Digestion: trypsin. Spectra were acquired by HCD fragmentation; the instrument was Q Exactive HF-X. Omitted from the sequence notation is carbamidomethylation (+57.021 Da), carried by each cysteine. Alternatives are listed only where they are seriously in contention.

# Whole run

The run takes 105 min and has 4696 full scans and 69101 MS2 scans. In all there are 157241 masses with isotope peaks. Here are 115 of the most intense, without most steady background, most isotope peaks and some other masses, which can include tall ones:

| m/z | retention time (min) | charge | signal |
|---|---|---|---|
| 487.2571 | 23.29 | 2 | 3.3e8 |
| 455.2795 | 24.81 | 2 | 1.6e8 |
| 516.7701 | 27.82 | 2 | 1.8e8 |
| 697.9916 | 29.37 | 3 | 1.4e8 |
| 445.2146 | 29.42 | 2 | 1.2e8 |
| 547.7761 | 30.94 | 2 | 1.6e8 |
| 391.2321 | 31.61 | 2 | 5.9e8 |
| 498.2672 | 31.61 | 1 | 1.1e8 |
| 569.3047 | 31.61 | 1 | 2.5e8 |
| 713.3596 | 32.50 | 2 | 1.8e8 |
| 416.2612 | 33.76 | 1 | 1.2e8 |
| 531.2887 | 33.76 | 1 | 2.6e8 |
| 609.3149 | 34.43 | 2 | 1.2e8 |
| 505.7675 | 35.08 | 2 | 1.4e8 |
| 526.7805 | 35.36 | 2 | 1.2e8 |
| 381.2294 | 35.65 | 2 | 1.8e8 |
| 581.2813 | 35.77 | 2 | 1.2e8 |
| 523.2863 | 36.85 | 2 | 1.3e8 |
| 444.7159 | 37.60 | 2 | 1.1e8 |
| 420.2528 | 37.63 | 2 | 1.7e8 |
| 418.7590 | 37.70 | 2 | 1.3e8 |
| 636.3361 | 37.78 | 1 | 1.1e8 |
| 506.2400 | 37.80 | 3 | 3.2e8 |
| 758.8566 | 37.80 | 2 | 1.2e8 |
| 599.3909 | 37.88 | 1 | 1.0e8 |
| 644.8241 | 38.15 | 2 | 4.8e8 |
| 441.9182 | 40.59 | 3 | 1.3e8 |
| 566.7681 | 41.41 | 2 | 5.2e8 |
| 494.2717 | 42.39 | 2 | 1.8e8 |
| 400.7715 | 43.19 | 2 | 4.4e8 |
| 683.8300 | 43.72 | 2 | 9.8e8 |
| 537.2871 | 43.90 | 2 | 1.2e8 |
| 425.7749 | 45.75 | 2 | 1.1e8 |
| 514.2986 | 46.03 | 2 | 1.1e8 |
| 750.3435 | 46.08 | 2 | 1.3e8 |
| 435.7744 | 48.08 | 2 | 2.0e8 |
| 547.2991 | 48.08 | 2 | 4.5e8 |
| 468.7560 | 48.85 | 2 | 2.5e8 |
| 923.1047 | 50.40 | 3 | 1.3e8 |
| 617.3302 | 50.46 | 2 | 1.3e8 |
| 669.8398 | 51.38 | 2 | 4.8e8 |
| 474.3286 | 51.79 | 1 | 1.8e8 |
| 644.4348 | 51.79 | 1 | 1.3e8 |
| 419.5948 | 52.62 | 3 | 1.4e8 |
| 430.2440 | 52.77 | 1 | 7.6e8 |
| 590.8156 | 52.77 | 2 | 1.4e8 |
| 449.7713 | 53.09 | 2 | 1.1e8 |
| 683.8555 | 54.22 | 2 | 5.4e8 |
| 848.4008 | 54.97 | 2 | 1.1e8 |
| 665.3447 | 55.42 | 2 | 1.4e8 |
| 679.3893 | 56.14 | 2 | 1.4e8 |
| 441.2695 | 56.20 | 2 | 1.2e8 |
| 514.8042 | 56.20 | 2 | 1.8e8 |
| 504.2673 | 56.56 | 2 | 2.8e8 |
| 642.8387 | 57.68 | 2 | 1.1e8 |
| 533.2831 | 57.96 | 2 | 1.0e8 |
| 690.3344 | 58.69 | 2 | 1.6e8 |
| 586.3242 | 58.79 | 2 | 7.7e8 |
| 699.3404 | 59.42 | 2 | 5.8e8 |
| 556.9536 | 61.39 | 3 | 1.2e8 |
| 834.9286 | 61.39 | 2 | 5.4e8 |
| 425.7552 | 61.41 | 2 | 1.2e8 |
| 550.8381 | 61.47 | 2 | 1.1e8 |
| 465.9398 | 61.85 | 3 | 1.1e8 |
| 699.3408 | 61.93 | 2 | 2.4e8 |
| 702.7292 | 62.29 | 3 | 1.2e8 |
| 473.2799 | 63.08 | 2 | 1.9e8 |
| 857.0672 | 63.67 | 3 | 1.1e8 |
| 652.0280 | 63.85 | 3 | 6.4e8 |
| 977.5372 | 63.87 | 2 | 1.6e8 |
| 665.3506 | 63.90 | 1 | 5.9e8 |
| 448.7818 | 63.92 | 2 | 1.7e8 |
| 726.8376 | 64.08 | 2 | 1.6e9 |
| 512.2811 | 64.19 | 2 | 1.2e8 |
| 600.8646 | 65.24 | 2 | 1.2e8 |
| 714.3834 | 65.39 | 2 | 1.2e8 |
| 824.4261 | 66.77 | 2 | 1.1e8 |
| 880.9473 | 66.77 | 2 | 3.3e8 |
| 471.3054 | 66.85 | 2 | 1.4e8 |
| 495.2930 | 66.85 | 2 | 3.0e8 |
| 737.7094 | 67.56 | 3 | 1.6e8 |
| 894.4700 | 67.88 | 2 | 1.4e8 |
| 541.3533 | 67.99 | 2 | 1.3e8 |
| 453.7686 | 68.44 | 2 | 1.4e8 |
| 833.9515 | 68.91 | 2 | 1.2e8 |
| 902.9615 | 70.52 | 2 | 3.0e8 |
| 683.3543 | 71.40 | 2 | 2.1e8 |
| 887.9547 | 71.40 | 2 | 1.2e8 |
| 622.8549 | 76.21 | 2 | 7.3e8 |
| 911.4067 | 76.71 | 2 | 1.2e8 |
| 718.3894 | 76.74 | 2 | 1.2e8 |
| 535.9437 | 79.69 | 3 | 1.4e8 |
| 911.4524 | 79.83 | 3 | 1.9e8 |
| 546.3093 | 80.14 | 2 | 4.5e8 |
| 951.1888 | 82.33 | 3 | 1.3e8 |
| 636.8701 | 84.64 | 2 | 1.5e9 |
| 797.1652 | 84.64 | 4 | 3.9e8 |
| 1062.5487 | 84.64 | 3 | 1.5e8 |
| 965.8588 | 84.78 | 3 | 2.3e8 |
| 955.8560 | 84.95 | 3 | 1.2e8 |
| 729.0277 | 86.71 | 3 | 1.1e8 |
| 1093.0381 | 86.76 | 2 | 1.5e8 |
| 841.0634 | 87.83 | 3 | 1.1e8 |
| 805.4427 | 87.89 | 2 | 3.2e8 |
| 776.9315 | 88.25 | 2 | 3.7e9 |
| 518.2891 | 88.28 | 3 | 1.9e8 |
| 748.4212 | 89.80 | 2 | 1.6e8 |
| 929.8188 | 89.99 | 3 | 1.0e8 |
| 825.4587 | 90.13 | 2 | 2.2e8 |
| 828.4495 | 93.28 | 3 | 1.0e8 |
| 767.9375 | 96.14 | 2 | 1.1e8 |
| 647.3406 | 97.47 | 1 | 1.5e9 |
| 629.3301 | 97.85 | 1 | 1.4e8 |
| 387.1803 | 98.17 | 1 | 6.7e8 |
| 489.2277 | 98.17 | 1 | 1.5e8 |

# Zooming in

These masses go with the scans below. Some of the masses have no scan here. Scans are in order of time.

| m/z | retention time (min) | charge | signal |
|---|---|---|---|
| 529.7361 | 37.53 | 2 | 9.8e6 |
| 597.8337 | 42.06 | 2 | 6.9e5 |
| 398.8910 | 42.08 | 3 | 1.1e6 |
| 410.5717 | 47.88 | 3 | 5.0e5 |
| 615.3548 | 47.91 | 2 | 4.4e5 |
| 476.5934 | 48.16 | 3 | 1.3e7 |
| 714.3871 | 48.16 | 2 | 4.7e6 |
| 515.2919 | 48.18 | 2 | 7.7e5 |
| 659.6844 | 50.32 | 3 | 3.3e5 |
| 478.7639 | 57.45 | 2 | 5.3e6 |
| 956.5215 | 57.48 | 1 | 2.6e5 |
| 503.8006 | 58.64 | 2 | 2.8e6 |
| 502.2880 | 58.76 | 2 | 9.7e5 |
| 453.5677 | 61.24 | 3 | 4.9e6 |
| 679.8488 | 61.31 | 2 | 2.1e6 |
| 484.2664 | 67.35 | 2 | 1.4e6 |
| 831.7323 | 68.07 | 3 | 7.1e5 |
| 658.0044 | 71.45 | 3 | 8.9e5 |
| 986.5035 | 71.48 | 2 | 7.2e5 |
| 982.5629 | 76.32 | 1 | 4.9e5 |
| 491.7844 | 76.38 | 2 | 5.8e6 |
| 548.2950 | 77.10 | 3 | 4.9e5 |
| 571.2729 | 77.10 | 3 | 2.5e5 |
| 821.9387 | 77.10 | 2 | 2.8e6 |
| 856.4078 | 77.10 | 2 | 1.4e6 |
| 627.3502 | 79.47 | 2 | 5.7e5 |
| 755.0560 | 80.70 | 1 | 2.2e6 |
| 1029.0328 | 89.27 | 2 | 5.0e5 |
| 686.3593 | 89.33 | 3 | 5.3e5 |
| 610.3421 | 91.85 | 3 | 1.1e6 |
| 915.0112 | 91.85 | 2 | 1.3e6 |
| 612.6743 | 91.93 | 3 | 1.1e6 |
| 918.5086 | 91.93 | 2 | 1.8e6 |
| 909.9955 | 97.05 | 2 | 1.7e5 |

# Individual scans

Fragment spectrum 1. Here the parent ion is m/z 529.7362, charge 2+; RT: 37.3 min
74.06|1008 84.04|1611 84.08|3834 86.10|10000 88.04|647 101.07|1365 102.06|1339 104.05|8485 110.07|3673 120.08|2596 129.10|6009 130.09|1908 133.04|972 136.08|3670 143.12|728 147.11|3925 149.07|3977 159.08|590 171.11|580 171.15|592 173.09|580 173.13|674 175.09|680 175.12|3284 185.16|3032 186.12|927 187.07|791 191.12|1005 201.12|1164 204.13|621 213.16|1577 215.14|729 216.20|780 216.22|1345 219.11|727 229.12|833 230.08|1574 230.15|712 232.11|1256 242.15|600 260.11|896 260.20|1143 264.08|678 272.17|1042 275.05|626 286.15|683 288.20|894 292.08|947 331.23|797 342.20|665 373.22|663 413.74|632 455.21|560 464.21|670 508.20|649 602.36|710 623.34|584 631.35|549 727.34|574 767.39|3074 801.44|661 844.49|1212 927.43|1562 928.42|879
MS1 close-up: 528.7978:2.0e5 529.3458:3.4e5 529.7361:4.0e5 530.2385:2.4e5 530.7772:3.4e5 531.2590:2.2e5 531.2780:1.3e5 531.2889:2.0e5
Fragment ions: 147.11 = y1+, 260.20 = y2+, 331.23 = y3+, 623.34 = y5+, 767.39 = y7+, 927.43 = y8+, 464.21 = y8++, 292.08 = b2+, 129.10 = y1-H2O+, 130.09 = y1-NH3+, 455.21 = y8-H2O++, 264.08 = a2+, 84.04 = imm. E-H2O, 84.08 = imm. K-NH3, 86.10 = imm. L/I, 102.06 = imm. E, 104.05 = imm. M, 133.04 = imm. C(cam), 136.08 = imm. Y
Putative peptide: MCGSYEALK
Match probability: 99%
Other candidates: -

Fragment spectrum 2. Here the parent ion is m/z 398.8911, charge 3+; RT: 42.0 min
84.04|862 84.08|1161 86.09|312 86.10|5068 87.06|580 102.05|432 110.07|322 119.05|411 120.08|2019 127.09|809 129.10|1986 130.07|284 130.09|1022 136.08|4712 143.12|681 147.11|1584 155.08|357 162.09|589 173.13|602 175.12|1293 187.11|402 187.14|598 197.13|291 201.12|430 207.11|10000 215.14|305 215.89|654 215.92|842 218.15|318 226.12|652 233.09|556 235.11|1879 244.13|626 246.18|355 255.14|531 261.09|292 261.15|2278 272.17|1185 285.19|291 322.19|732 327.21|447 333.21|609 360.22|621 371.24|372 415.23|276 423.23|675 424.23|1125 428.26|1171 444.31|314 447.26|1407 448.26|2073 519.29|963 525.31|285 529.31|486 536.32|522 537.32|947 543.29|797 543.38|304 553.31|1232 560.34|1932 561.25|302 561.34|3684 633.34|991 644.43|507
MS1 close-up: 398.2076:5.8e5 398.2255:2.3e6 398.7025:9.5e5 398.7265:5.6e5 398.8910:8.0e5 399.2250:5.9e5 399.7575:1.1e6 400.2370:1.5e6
Fragment ions: 175.12 = y1+, 272.17 = y2+, 371.24 = y3+, 428.26 = y4+, 543.29 = y5+, 327.21 = b3+, 553.31 = b5+, 255.14 = y2-NH3+, 143.12 = a2+, 525.31 = a5+, 84.04 = imm. E-H2O, 86.10 = imm. L/I, 102.05 = imm. E
Putative peptide: GLRPEVDGVPR
Match probability: 99%
Other candidates: -

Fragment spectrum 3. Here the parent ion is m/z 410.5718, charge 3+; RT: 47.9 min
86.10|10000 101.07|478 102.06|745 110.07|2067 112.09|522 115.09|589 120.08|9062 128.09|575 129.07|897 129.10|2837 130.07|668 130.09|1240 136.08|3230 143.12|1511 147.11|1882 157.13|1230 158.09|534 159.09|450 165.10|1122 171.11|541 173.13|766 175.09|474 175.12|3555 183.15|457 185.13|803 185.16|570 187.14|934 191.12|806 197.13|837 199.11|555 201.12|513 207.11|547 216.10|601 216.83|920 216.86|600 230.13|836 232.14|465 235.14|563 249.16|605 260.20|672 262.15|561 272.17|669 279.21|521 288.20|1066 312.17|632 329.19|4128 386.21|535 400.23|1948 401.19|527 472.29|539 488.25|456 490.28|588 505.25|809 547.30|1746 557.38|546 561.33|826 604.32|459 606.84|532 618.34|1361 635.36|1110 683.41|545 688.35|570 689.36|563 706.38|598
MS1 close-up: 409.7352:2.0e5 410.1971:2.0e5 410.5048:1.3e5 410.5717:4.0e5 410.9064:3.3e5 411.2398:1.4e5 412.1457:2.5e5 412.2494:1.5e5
Fragment ions: 175.12 = y1+, 232.14 = y2+, 329.19 = y3+, 165.10 = y3++, 400.23 = y4+, 547.30 = y5+, 618.34 = y6+, 683.41 = b7+, 158.09 = y1-NH3+, 312.17 = y3-NH3+, 157.13 = int(IA-CO), 171.11 = int(PT-CO), 185.13 = int(IA), 199.11 = int(PT), 86.10 = imm. L/I, 112.09 = imm. R-NH3, 120.08 = imm. F
Putative peptide: TKPTIAAFAPGR
Match probability: 99%
Other candidates: -

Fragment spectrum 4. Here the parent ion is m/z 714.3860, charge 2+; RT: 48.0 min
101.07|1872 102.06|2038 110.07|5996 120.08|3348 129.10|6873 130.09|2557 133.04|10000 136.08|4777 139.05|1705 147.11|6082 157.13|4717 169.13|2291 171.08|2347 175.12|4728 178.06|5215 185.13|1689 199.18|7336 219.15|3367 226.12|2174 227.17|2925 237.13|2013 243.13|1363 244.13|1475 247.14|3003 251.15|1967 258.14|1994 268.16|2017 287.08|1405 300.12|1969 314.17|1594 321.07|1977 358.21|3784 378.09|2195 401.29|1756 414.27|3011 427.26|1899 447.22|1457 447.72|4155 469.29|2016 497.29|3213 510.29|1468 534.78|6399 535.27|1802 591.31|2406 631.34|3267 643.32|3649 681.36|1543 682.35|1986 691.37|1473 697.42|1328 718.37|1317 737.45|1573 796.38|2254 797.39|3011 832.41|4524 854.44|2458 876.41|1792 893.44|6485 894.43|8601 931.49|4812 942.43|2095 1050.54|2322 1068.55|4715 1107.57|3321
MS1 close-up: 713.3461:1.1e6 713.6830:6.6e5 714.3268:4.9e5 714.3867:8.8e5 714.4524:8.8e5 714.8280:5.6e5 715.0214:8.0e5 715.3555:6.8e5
Fragment ions: 147.11 = y1+, 631.34 = y6+, 718.37 = y7+, 832.41 = y8+, 931.49 = y9+, 1068.55 = y10+, 534.78 = y10++, 591.31 = y11++, 247.14 = b2+, 497.29 = b4+, 129.10 = y1-H2O+, 130.09 = y1-NH3+, 258.14 = y2-NH3+, 1050.54 = y10-H2O+, 219.15 = a2+, 469.29 = a4+, 101.07 = imm. Q, 110.07 = imm. H, 120.08 = imm. F
Putative peptide: FVIHVNSPTASQK
Match probability: 99%
Other candidates: -

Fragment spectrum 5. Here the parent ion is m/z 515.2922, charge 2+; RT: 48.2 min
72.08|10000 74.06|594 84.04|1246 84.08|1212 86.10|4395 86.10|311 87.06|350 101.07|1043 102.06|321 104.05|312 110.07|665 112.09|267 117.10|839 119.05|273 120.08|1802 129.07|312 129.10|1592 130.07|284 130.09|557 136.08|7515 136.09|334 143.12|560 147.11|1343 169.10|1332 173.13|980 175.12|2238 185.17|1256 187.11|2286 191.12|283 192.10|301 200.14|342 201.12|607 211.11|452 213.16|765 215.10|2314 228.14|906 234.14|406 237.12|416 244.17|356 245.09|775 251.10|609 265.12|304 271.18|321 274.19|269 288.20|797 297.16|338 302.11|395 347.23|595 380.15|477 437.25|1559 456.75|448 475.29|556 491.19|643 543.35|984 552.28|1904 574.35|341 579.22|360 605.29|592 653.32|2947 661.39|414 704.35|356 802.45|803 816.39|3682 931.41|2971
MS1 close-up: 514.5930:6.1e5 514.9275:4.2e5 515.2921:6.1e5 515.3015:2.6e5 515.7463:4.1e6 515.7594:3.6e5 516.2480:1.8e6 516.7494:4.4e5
Fragment ions: 147.11 = y1+, 347.23 = y3+, 543.35 = y5+, 802.45 = y7+, 228.14 = b2+, 129.10 = y1-H2O+, 130.09 = y1-NH3+, 456.75 = y8-H2O++, 211.11 = b2-NH3+, 200.14 = a2+, 72.08 = imm. V, 84.04 = imm. Q-NH3, 84.08 = imm. K-NH3, 86.10 = imm. L/I, 101.07 = imm. Q
Putative peptide: VQCVPVSLK
Match probability: 30%
Other candidates: other [70%]
Likely interfering peptide: VDYTDYVR (2+), giving 175.12 = y1+, 215.10 = b2+, 274.19 = y2+, 437.25 = y3+, 552.28 = y4+, 653.32 = y5+, 816.39 = y6+, 931.41 = y7+

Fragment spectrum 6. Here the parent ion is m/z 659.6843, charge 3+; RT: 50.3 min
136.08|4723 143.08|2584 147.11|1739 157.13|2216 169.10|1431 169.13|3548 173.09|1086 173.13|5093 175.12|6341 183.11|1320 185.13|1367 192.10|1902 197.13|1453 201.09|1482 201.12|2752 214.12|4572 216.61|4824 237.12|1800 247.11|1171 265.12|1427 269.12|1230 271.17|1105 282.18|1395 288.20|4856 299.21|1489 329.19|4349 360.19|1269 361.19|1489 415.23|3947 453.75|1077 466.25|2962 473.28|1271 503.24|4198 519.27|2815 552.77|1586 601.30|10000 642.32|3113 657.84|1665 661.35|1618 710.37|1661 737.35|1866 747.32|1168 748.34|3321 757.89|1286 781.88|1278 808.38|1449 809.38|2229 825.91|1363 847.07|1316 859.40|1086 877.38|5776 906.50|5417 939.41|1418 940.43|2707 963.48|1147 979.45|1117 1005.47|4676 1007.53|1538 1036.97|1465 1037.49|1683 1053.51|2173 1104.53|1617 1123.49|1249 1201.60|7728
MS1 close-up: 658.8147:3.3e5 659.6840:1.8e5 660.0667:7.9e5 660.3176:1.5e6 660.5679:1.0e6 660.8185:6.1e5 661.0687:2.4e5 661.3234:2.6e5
Fragment ions: 175.12 = y1+, 329.19 = y3+, 466.25 = y4+, 710.37 = y6+, 906.50 = y8+, 453.75 = y8++, 1007.53 = y9+, 825.91 = y15++, 143.08 = b2+, 214.12 = b3+
Putative peptide: AAAIAQSQTQTPVMIHPGR
Match probability: 98%
Other candidates: -

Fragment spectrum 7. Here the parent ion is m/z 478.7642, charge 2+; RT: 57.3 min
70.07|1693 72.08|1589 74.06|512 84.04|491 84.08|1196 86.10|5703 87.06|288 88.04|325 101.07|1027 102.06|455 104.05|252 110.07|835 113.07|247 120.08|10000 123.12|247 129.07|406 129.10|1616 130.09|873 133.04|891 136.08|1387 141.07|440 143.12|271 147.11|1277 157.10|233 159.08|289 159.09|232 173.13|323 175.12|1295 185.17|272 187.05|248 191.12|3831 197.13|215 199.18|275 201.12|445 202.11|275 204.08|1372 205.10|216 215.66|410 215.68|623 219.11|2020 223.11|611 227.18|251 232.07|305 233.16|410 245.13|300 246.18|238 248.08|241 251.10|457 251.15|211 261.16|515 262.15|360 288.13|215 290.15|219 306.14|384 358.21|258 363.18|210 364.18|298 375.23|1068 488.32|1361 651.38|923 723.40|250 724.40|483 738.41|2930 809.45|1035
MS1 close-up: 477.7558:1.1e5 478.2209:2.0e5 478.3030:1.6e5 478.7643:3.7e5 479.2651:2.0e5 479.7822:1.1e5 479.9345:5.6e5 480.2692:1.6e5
Fragment ions: 175.12 = y1+, 262.15 = y2+, 375.23 = y3+, 488.32 = y4+, 651.38 = y5+, 738.41 = y6+, 809.45 = y7+, 219.11 = b2+, 306.14 = b3+, 245.13 = y2-NH3+, 358.21 = y3-NH3+, 288.13 = b3-H2O+, 191.12 = a2+, 141.07 = int(AS-H2O), 159.08 = int(AS), 173.13 = int(LS-CO), 199.18 = int(LL-CO), 201.12 = int(LS), 223.11 = int(SY-CO), 227.18 = int(LL), 251.10 = int(SY), 364.18 = int(SYL), 86.10 = imm. L/I, 120.08 = imm. F, 136.08 = imm. Y
Putative peptide: FASYLLSR
Match probability: 99%
Other candidates: -

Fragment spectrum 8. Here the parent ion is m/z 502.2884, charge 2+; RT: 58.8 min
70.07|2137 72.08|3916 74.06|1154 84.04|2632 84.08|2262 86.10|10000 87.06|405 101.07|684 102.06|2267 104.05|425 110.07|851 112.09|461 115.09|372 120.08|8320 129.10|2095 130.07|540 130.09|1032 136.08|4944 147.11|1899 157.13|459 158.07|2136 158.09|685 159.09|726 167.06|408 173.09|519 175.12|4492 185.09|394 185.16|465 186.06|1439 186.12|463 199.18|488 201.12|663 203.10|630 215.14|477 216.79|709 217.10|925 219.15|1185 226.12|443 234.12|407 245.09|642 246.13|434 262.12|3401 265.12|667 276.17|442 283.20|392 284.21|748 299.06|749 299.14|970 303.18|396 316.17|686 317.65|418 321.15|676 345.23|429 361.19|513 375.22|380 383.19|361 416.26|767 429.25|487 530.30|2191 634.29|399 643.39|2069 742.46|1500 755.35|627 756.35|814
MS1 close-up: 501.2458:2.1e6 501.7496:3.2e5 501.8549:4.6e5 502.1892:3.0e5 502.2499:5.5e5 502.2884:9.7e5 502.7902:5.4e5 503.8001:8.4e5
Fragment ions: 175.12 = y1+, 345.23 = y3+, 416.26 = y4+, 530.30 = y5+, 643.39 = y6+, 742.46 = y7+, 262.12 = b2+, 361.19 = b3+, 158.09 = y1-NH3+, 245.09 = b2-NH3+, 234.12 = a2+, 72.08 = imm. V, 86.10 = imm. L/I, 87.06 = imm. N, 112.09 = imm. R-NH3, 120.08 = imm. F
Putative peptide: FNVINAGLR
Match probability: 99%
Other candidates: -

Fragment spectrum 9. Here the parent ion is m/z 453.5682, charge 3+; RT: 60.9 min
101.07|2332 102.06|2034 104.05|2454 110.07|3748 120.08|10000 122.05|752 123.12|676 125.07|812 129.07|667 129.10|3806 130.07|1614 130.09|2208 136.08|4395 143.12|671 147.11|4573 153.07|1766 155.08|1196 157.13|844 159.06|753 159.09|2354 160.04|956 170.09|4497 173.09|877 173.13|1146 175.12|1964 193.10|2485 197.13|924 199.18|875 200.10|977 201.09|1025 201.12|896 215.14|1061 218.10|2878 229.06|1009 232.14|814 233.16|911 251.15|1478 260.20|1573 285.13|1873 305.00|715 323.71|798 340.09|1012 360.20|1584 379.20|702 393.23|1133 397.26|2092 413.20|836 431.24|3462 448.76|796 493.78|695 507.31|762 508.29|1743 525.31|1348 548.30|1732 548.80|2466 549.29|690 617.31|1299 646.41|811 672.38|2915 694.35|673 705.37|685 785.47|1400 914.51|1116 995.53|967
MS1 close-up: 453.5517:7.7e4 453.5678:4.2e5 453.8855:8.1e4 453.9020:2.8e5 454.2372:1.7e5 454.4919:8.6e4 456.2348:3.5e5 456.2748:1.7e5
Fragment ions: 147.11 = y1+, 260.20 = y2+, 397.26 = y3+, 525.31 = y4+, 672.38 = y5+, 785.47 = y6+, 393.23 = y6++, 914.51 = y7+, 129.10 = y1-H2O+, 130.09 = y1-NH3+, 507.31 = y4-H2O+, 508.29 = y4-NH3+, 448.76 = y7-H2O++, 548.30 = y9-H2O++, 548.80 = y9-NH3++, 229.06 = b2-NH3+, 218.10 = a2+, 173.09 = int(AE-CO), 200.10 = int(QA), 201.09 = int(AE), 251.15 = int(HL), 101.07 = imm. Q, 102.06 = imm. E, 104.05 = imm. M, 110.07 = imm. H, 120.08 = imm. F
Putative peptide: NMQAELFQHLK
Match probability: 99%
Other candidates: -

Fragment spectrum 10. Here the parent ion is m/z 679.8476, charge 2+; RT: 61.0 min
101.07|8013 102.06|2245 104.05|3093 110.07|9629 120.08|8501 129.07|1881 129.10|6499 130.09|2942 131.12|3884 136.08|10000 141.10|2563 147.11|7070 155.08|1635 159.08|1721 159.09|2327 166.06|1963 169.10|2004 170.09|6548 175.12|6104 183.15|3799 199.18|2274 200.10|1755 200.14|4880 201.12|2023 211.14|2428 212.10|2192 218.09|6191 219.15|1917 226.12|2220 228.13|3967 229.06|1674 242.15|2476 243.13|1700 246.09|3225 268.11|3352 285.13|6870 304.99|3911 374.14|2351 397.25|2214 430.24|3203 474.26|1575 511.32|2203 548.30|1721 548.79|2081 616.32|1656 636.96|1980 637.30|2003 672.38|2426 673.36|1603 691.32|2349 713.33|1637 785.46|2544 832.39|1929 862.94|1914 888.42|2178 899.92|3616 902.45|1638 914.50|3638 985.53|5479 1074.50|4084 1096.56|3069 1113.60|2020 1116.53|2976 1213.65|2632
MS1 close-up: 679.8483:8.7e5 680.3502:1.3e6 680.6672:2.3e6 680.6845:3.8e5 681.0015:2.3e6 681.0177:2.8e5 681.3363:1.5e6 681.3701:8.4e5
The same neutral mass as scan 9, at another charge and at about the same time. Shared peaks include scan 9's y1+, y3+, y5+, y6+ and y7+.
Fragment ions: 147.11 = y1+, 397.25 = y3+, 672.38 = y5+, 785.46 = y6+, 914.50 = y7+, 985.53 = y8+, 1113.60 = y9+, 246.09 = b2+, 374.14 = b3+, 129.10 = y1-H2O+, 130.09 = y1-NH3+, 1096.56 = y9-NH3+, 548.30 = y9-H2O++, 548.79 = y9-NH3++, 229.06 = b2-NH3+, 218.09 = a2+, 101.07 = imm. Q, 102.06 = imm. E, 104.05 = imm. M, 110.07 = imm. H, 120.08 = imm. F
Putative peptide: NMQAELFQHLK
Match probability: 99%
Other candidates: -

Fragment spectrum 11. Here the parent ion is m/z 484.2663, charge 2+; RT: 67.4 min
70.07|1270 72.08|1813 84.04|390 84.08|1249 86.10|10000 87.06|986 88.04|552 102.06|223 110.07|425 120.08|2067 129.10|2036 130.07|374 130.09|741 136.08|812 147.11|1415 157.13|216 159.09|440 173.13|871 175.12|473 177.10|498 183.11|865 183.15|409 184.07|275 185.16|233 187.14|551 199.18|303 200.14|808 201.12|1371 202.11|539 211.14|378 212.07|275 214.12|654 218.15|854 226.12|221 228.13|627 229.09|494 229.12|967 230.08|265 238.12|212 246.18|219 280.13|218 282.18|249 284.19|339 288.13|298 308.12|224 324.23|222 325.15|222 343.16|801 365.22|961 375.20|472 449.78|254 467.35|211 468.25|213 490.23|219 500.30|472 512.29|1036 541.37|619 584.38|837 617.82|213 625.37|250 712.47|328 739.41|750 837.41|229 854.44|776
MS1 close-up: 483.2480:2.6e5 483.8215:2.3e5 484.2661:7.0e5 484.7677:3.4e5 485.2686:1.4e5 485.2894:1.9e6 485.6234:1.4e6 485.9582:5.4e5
Fragment ions: 147.11 = y1+, 218.15 = y2+, 365.22 = y3+, 512.29 = y4+, 625.37 = y5+, 739.41 = y6+, 854.44 = y7+, 229.12 = b2+, 343.16 = b3+, 129.10 = y1-H2O+, 130.09 = y1-NH3+, 200.14 = y2-H2O+, 837.41 = y7-NH3+, 325.15 = b3-H2O+, 201.12 = a2+, 228.13 = int(NI), 230.08 = int(DN), 375.20 = int(NIF), 490.23 = int(DNIF), 84.08 = imm. K-NH3, 86.10 = imm. L/I, 87.06 = imm. N, 88.04 = imm. D, 120.08 = imm. F
Putative peptide: LDNIFFAK
Match probability: 99%
Other candidates: -

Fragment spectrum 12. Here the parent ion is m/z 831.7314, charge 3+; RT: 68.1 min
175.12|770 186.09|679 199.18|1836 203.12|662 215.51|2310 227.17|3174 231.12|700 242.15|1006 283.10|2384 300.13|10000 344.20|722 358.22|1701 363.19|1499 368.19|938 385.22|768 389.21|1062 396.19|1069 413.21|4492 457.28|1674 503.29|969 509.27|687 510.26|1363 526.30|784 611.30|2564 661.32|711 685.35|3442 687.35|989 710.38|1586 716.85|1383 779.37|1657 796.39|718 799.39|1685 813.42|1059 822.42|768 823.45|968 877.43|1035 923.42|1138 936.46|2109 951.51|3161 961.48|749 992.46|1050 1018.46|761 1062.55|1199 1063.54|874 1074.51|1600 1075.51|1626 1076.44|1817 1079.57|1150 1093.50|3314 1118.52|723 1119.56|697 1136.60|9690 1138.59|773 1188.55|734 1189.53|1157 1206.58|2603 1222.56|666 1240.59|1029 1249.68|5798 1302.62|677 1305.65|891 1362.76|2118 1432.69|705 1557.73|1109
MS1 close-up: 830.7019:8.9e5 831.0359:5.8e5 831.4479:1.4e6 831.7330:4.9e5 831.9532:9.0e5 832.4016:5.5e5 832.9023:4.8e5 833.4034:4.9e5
Fragment ions: 175.12 = y1+, 923.42 = y8+, 1240.59 = y11+, 1557.73 = y14+, 779.37 = y14++, 799.39 = b7+, 936.46 = b8+
Putative peptide: ERDVDAIHPGYGFLSEQADFAR
Match probability: 60%
Other candidates: other [40%]

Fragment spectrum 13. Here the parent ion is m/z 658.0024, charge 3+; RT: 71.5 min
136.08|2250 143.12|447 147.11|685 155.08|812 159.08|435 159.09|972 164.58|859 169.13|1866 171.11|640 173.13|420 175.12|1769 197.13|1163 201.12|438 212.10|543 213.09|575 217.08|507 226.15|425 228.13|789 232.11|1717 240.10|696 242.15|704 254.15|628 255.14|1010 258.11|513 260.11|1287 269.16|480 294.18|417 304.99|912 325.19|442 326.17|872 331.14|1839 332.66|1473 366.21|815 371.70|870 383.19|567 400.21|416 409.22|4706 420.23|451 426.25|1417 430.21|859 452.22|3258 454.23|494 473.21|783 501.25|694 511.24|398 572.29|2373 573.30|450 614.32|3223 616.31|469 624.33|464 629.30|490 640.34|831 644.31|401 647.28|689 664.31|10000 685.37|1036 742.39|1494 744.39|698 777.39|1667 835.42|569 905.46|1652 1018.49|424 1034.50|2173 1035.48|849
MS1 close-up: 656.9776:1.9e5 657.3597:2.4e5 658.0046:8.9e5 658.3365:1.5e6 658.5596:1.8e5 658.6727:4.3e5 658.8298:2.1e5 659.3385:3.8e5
Fragment ions: 175.12 = y1+, 452.22 = y3+, 664.31 = y5+, 332.66 = y5++, 777.39 = y6+, 905.46 = y7+, 1034.50 = y8+, 644.31 = y11++, 260.11 = b2+, 331.14 = b3+, 430.21 = b4+, 501.25 = b5+, 572.29 = b6+, 685.37 = b7+, 742.39 = b8+, 647.28 = y5-NH3+, 232.11 = a2+, 143.12 = int(VA-CO), 155.08 = int(GP), 169.13 = int(PV-CO), 171.11 = int(VA), 197.13 = int(PV), 213.09 = int(PD), 240.10 = int(EQ-H2O), 242.15 = int(QL), 254.15 = int(GPV), 258.11 = int(EQ), 326.17 = int(PVE), 383.19 = int(GPVE), 454.23 = int(PVEQ), 136.08 = imm. Y
Putative peptide: CVAVAAIGPVEQLPDYNR
Match probability: 99%
Other candidates: -

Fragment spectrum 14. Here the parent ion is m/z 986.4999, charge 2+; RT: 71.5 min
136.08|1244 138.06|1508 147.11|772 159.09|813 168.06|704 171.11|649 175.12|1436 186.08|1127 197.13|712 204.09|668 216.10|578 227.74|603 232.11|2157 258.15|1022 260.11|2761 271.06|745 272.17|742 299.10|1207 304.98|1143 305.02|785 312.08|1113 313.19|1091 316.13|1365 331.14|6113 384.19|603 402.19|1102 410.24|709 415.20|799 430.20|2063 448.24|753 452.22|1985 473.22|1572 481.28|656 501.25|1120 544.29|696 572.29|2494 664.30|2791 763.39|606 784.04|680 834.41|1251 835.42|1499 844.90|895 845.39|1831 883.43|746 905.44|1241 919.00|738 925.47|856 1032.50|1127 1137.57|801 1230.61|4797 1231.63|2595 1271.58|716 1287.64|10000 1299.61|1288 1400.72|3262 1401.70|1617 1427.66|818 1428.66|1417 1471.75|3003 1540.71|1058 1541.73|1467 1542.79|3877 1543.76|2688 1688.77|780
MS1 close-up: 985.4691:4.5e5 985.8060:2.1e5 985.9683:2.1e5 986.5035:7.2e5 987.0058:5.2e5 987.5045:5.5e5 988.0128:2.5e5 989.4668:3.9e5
The same neutral mass as scan 13, at another charge and at about the same time. Recurring here: scan 13's b2+, b3+, b5+, b6+, y1+, y3+, y5+ and y7+.
Fragment ions: 175.12 = y1+, 452.22 = y3+, 664.30 = y5+, 905.44 = y7+, 1230.61 = y10+, 1287.64 = y11+, 1400.72 = y12+, 1471.75 = y13+, 1542.79 = y14+, 260.11 = b2+, 331.14 = b3+, 501.25 = b5+, 572.29 = b6+, 763.39 = y14-NH3++, 232.11 = a2+, 544.29 = a6+, 171.11 = int(VA), 197.13 = int(PV), 313.19 = int(AVAA), 136.08 = imm. Y
Putative peptide: CVAVAAIGPVEQLPDYNR
Match probability: 99%
Other candidates: -

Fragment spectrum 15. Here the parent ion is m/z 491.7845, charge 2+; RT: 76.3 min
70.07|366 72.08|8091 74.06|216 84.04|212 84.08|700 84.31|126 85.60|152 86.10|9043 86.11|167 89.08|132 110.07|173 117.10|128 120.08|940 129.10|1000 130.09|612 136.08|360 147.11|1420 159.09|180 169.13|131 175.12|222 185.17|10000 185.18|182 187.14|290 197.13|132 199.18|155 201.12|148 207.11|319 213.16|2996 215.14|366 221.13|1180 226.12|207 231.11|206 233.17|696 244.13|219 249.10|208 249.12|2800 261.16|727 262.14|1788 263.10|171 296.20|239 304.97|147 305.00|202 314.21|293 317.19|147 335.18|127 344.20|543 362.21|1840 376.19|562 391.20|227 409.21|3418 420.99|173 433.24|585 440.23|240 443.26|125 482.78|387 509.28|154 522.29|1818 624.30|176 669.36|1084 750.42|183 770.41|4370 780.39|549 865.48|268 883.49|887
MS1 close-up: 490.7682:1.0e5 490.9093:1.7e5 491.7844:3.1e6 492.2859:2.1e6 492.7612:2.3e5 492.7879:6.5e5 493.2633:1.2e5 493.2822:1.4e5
Fragment ions: 147.11 = y1+, 262.14 = y2+, 409.21 = y3+, 522.29 = y4+, 669.36 = y5+, 335.18 = y5++, 770.41 = y6+, 883.49 = y7+, 213.16 = b2+, 314.21 = b3+, 129.10 = y1-H2O+, 130.09 = y1-NH3+, 244.13 = y2-H2O+, 391.20 = y3-H2O+, 865.48 = y7-H2O+, 433.24 = y7-H2O++, 296.20 = b3-H2O+, 443.26 = b4-H2O+, 185.17 = a2+, 482.78 = parent-H2O++, 187.14 = int(LT-CO), 197.13 = int(LT-H2O), 215.14 = int(LT), 221.13 = int(TF-CO), 231.11 = int(TF-H2O), 233.17 = int(FI-CO), 249.12 = int(TF), 261.16 = int(FI), 263.10 = int(FD), 362.21 = int(LTF), 376.19 = int(IFD), 509.28 = int(TFIF), 72.08 = imm. V, 74.06 = imm. T, 84.08 = imm. K-NH3, 86.10 = imm. L/I, 120.08 = imm. F
Putative peptide: VLTFIFDK
Match probability: 99%
Other candidates: -

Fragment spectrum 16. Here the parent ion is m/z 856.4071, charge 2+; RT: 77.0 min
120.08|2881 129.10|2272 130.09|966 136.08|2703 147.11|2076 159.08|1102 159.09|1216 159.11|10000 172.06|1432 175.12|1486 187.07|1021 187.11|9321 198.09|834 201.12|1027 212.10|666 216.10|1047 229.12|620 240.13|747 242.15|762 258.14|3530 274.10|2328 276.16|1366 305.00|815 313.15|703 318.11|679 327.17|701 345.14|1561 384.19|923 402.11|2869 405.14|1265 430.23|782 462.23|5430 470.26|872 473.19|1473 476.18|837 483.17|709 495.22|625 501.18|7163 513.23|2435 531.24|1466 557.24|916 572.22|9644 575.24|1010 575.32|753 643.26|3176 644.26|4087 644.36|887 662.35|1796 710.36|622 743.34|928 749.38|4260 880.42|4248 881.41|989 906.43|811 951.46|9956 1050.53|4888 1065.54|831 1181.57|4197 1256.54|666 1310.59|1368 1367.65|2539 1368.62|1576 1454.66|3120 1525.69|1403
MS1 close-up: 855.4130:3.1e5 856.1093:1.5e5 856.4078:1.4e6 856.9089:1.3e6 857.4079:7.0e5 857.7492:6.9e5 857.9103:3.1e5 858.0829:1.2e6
Fragment ions: 147.11 = y1+, 276.16 = y2+, 462.23 = y3+, 575.32 = y4+, 662.35 = y5+, 749.38 = y6+, 880.42 = y7+, 951.46 = y8+, 1050.53 = y9+, 1181.57 = y10+, 1310.59 = y11+, 1367.65 = y12+, 1454.66 = y13+, 1525.69 = y14+, 187.11 = b2+, 258.14 = b3+, 531.24 = b6+, 129.10 = y1-H2O+, 130.09 = y1-NH3+, 240.13 = b3-H2O+, 327.17 = b4-H2O+, 384.19 = b5-H2O+, 513.23 = b6-H2O+, 743.34 = b8-H2O+, 159.11 = a2+, 159.08 = int(AS), 187.07 = int(GE), 198.09 = int(ASG-H2O), 201.12 = int(SI), 216.10 = int(ASG), 274.10 = int(SGE), 318.11 = int(GEM), 345.14 = int(ASGE), 405.14 = int(SGEM), 159.09 = imm. W
Putative peptide: SVASGEMVAMSSIWEK
Match probability: 99%
Other candidates: -

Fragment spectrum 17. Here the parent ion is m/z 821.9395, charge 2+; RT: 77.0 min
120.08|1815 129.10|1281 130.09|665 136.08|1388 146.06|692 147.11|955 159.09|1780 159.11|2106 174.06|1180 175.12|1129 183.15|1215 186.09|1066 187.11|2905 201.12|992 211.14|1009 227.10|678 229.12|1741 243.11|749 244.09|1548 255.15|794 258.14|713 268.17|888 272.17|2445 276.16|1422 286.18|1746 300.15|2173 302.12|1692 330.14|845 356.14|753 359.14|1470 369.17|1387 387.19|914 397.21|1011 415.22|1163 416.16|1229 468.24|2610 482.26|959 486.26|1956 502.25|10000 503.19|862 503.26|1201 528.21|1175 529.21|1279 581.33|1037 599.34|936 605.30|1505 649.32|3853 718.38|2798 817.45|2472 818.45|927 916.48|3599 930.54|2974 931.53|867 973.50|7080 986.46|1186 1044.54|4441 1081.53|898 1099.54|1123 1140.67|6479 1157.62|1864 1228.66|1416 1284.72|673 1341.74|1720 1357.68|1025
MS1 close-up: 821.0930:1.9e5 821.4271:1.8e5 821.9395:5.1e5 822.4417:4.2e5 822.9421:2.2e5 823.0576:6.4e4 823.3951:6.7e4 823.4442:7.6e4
Fragment ions: 175.12 = y1+, 605.30 = y5+, 718.38 = y6+, 817.45 = y7+, 930.54 = y8+, 1140.67 = y10+, 1284.72 = y12+, 1341.74 = y13+, 174.06 = b1+, 302.12 = b2+, 359.14 = b3+, 416.16 = b4+, 503.19 = b5+, 146.06 = a1+, 243.11 = int(QGG), 330.14 = int(NQS)
Putative peptide: (ac)-MQGGSPIIVLNQSTR
Match probability: 90%
Other candidates: -

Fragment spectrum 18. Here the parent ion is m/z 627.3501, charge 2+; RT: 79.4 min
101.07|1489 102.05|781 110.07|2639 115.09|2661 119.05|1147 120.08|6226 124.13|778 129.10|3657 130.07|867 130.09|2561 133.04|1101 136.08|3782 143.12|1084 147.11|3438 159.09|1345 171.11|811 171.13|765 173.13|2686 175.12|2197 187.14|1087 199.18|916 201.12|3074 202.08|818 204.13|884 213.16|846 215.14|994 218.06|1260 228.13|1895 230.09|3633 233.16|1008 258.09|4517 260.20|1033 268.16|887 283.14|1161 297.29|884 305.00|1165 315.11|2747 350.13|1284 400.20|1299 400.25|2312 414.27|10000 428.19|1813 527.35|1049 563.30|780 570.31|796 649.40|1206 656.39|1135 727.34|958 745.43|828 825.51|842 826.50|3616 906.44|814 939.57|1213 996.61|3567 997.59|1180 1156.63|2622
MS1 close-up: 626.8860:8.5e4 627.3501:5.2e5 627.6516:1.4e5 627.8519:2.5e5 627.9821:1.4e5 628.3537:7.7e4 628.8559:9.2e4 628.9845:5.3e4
Fragment ions: 147.11 = y1+, 260.20 = y2+, 414.27 = y4+, 527.35 = y5+, 656.39 = y6+, 826.50 = y8+, 939.57 = y9+, 996.61 = y10+, 1156.63 = y11+, 258.09 = b2+, 315.11 = b3+, 428.19 = b4+, 727.34 = b7+, 129.10 = y1-H2O+, 130.09 = y1-NH3+, 570.31 = y11-NH3++, 230.09 = a2+, 143.12 = int(GL-CO), 171.11 = int(GL), 218.06 = int(CG), 228.13 = int(GLG), 268.16 = int(IPG), 102.05 = imm. E, 133.04 = imm. C(cam)
Putative peptide: PCGLGLEIPGLK
Match probability: 99%
Other candidates: -

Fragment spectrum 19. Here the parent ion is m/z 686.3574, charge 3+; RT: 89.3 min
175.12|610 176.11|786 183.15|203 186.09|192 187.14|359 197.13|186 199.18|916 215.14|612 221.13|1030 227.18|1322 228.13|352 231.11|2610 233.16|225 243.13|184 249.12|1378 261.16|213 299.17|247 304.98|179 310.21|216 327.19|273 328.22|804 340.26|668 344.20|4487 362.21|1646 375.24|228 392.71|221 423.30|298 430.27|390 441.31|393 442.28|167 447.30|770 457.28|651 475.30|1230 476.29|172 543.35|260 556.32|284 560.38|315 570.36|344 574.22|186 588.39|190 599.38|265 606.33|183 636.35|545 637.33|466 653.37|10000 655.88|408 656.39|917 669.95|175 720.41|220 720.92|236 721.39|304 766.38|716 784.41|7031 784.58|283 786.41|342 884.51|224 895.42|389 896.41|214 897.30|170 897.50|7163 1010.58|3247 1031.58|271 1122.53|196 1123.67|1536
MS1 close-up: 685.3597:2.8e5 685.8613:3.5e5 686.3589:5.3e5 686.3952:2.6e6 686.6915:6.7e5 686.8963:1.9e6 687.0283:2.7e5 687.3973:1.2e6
Fragment ions: 175.12 = y1+, 375.24 = y3+, 637.33 = y5+, 766.38 = y6+, 895.42 = y7+, 721.39 = b7+, 183.15 = a2+
Putative peptide: LPPEIGNLTNLEEFDISR
Match probability: 90%
Other candidates: -

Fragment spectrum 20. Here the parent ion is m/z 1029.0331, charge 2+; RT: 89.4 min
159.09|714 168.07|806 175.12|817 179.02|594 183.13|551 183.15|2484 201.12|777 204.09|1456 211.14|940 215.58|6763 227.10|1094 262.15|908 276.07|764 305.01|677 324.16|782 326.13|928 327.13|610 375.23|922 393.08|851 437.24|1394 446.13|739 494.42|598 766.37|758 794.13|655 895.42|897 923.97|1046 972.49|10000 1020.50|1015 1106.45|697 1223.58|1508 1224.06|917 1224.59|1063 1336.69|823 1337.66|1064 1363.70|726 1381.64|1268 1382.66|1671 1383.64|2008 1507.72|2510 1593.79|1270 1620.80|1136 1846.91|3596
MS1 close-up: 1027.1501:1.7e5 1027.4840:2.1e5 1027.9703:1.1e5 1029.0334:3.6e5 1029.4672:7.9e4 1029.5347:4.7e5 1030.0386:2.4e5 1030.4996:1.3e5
The same neutral mass as scan 19, in a different charge state and at about the same time. Recurring here: that scan's y1+, y3+, y6+ and y7+.
Fragment ions: 175.12 = y1+, 262.15 = y2+, 375.23 = y3+, 766.37 = y6+, 895.42 = y7+, 1223.58 = y10+, 1336.69 = y11+, 1507.72 = y13+, 1620.80 = y14+, 1846.91 = y16+, 923.97 = y16++, 972.49 = y17++, 211.14 = b2+, 437.24 = b4+, 183.15 = a2+, 1020.50 = parent-NH3++, 201.12 = int(IS), 227.10 = int(PE), 324.16 = int(PPE)
Putative peptide: LPPEIGNLTNLEEFDISR
Match probability: 99%
Other candidates: -

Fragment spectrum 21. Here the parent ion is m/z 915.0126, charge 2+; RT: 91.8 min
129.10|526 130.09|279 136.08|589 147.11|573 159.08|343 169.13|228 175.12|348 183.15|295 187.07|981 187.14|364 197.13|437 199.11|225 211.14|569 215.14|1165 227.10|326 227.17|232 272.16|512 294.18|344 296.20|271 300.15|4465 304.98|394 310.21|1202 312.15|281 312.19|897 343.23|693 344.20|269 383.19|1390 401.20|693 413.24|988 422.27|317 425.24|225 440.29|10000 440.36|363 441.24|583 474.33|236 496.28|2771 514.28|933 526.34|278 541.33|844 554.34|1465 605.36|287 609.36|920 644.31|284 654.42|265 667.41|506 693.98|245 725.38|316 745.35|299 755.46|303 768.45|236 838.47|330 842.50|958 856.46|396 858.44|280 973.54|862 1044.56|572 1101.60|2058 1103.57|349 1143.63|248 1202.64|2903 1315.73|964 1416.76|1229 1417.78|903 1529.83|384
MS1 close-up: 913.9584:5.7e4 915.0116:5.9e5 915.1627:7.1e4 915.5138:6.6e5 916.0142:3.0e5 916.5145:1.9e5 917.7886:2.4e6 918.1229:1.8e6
Fragment ions: 147.11 = y1+, 343.23 = y3+, 440.29 = y4+, 541.33 = y5+, 654.42 = y6+, 755.46 = y7+, 842.50 = y8+, 973.54 = y9+, 1044.56 = y10+, 1101.60 = y11+, 1202.64 = y12+, 1315.73 = y13+, 1416.76 = y14+, 187.07 = b2+, 300.15 = b3+, 413.24 = b4+, 514.28 = b5+, 856.46 = b9+, 129.10 = y1-H2O+, 130.09 = y1-NH3+, 422.27 = y4-H2O+, 496.28 = b5-H2O+, 609.36 = b6-H2O+, 838.47 = b9-H2O+, 159.08 = a2+, 272.16 = a3+, 169.13 = int(PV-CO), 187.14 = int(LT-CO), 197.13 = int(PV), 199.11 = int(TP), 215.14 = int(LT), 227.17 = int(IL), 294.18 = int(PPV), 312.19 = int(LTP)
Putative peptide: DAILTITGAMSTLTPPVK
Match probability: 99%
Other candidates: -

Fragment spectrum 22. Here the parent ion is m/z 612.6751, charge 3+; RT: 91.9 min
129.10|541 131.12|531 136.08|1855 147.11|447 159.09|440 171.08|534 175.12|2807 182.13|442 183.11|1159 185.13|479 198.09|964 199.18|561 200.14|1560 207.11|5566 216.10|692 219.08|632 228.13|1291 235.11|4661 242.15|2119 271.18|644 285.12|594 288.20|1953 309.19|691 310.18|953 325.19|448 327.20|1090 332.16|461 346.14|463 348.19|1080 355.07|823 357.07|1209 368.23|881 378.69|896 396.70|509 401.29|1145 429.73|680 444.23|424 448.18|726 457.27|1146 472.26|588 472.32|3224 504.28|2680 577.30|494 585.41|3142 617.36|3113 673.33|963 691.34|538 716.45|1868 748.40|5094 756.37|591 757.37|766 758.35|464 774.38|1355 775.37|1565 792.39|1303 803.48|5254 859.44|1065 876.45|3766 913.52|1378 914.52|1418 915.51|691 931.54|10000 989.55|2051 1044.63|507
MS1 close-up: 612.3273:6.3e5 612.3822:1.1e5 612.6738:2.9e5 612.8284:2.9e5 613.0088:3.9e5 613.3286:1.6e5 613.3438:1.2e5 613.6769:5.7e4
Fragment ions: 175.12 = y1+, 288.20 = y2+, 401.29 = y3+, 472.32 = y4+, 585.41 = y5+, 716.45 = y6+, 803.48 = y7+, 931.54 = y8+, 1044.63 = y9+, 228.13 = b2+, 327.20 = b3+, 577.30 = b5+, 691.34 = b6+, 792.39 = b7+, 271.18 = y2-NH3+, 913.52 = y8-H2O+, 914.52 = y8-NH3+, 457.27 = y8-H2O++, 309.19 = b3-H2O+, 310.18 = b3-NH3+, 472.26 = b4-H2O+, 673.33 = b6-H2O+, 774.38 = b7-H2O+, 775.37 = b7-NH3+, 200.14 = a2+, 185.13 = int(IA), 198.09 = int(NT-H2O), 216.10 = int(NT), 219.08 = int(SM), 242.15 = int(IQ), 332.16 = int(SMI), 136.08 = imm. Y
Putative peptide: QVVYSNTIQSMIAIIR
Match probability: 99%
Other candidates: -

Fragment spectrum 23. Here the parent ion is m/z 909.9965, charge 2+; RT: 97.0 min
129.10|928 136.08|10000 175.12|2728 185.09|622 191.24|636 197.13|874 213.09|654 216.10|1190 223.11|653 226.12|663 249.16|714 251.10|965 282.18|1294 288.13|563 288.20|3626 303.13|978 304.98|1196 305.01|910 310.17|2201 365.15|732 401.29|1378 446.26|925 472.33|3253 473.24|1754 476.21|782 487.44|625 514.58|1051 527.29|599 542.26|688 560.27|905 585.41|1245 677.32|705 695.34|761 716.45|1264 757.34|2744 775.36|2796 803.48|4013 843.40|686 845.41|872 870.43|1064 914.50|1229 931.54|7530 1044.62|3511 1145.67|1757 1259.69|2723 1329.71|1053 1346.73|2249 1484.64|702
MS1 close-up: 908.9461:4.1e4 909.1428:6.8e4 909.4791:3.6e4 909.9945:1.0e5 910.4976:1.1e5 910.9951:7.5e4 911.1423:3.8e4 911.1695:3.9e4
Against scan 22, this peptide measures about 17.03 Da lighter. The peaks in common include scan 22's y2+, y3+, y4+, y5+, y6+, y7+, y8+ and y9+. Moved by the same mass: scan 22's b3+ to 310.17, b5+ to 560.27, b7+ to 775.36.
Fragment ions: 175.12 = y1+, 288.20 = y2+, 401.29 = y3+, 472.33 = y4+, 585.41 = y5+, 716.45 = y6+, 803.48 = y7+, 931.54 = y8+, 1044.62 = y9+, 1145.67 = y10+, 1346.73 = y12+, 310.17 = b3+, 473.24 = b4+, 560.27 = b5+, 775.36 = b7+, 1329.71 = y12-NH3+, 542.26 = b5-H2O+, 757.34 = b7-H2O+, 870.43 = b8-H2O+, 282.18 = a3+, 216.10 = int(NT), 223.11 = int(YS-CO), 251.10 = int(YS), 303.13 = int(SNT), 136.08 = imm. Y
Putative peptide: (pyro)-QVVYSNTIQSMIAIIR
Match probability: 99%
Other candidates: -

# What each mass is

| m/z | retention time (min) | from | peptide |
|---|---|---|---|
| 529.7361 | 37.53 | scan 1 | MCGSYEALK |
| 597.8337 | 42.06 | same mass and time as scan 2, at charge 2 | GLRPEVDGVPR |
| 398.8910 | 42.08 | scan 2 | GLRPEVDGVPR |
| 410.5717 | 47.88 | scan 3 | TKPTIAAFAPGR |
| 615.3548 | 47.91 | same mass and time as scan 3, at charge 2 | TKPTIAAFAPGR |
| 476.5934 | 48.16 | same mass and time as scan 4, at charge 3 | FVIHVNSPTASQK |
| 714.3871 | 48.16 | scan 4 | FVIHVNSPTASQK |
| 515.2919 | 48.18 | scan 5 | VQCVPVSLK (only a guess) |
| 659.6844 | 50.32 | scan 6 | AAAIAQSQTQTPVMIHPGR |
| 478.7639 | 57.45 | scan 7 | FASYLLSR |
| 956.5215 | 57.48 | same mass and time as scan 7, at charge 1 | FASYLLSR |
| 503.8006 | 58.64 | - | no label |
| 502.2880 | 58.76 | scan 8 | FNVINAGLR |
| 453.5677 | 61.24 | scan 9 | NMQAELFQHLK |
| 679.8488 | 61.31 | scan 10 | NMQAELFQHLK |
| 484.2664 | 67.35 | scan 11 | LDNIFFAK |
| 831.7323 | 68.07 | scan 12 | ERDVDAIHPGYGFLSEQADFAR (uncertain) |
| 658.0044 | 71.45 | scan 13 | CVAVAAIGPVEQLPDYNR |
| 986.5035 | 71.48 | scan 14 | CVAVAAIGPVEQLPDYNR |
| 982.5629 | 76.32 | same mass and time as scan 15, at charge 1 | VLTFIFDK |
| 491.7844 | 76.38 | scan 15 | VLTFIFDK |
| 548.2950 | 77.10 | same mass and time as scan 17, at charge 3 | (ac)-MQGGSPIIVLNQSTR |
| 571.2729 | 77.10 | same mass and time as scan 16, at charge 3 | SVASGEMVAMSSIWEK |
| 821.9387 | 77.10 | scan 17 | (ac)-MQGGSPIIVLNQSTR |
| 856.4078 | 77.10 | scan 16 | SVASGEMVAMSSIWEK |
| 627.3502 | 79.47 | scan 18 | PCGLGLEIPGLK |
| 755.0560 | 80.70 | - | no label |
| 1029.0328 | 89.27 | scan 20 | LPPEIGNLTNLEEFDISR |
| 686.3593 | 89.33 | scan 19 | LPPEIGNLTNLEEFDISR |
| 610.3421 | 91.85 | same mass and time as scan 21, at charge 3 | DAILTITGAMSTLTPPVK |
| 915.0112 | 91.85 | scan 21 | DAILTITGAMSTLTPPVK |
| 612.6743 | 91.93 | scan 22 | QVVYSNTIQSMIAIIR |
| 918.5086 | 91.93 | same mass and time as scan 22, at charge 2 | QVVYSNTIQSMIAIIR |
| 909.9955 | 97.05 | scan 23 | (pyro)-QVVYSNTIQSMIAIIR |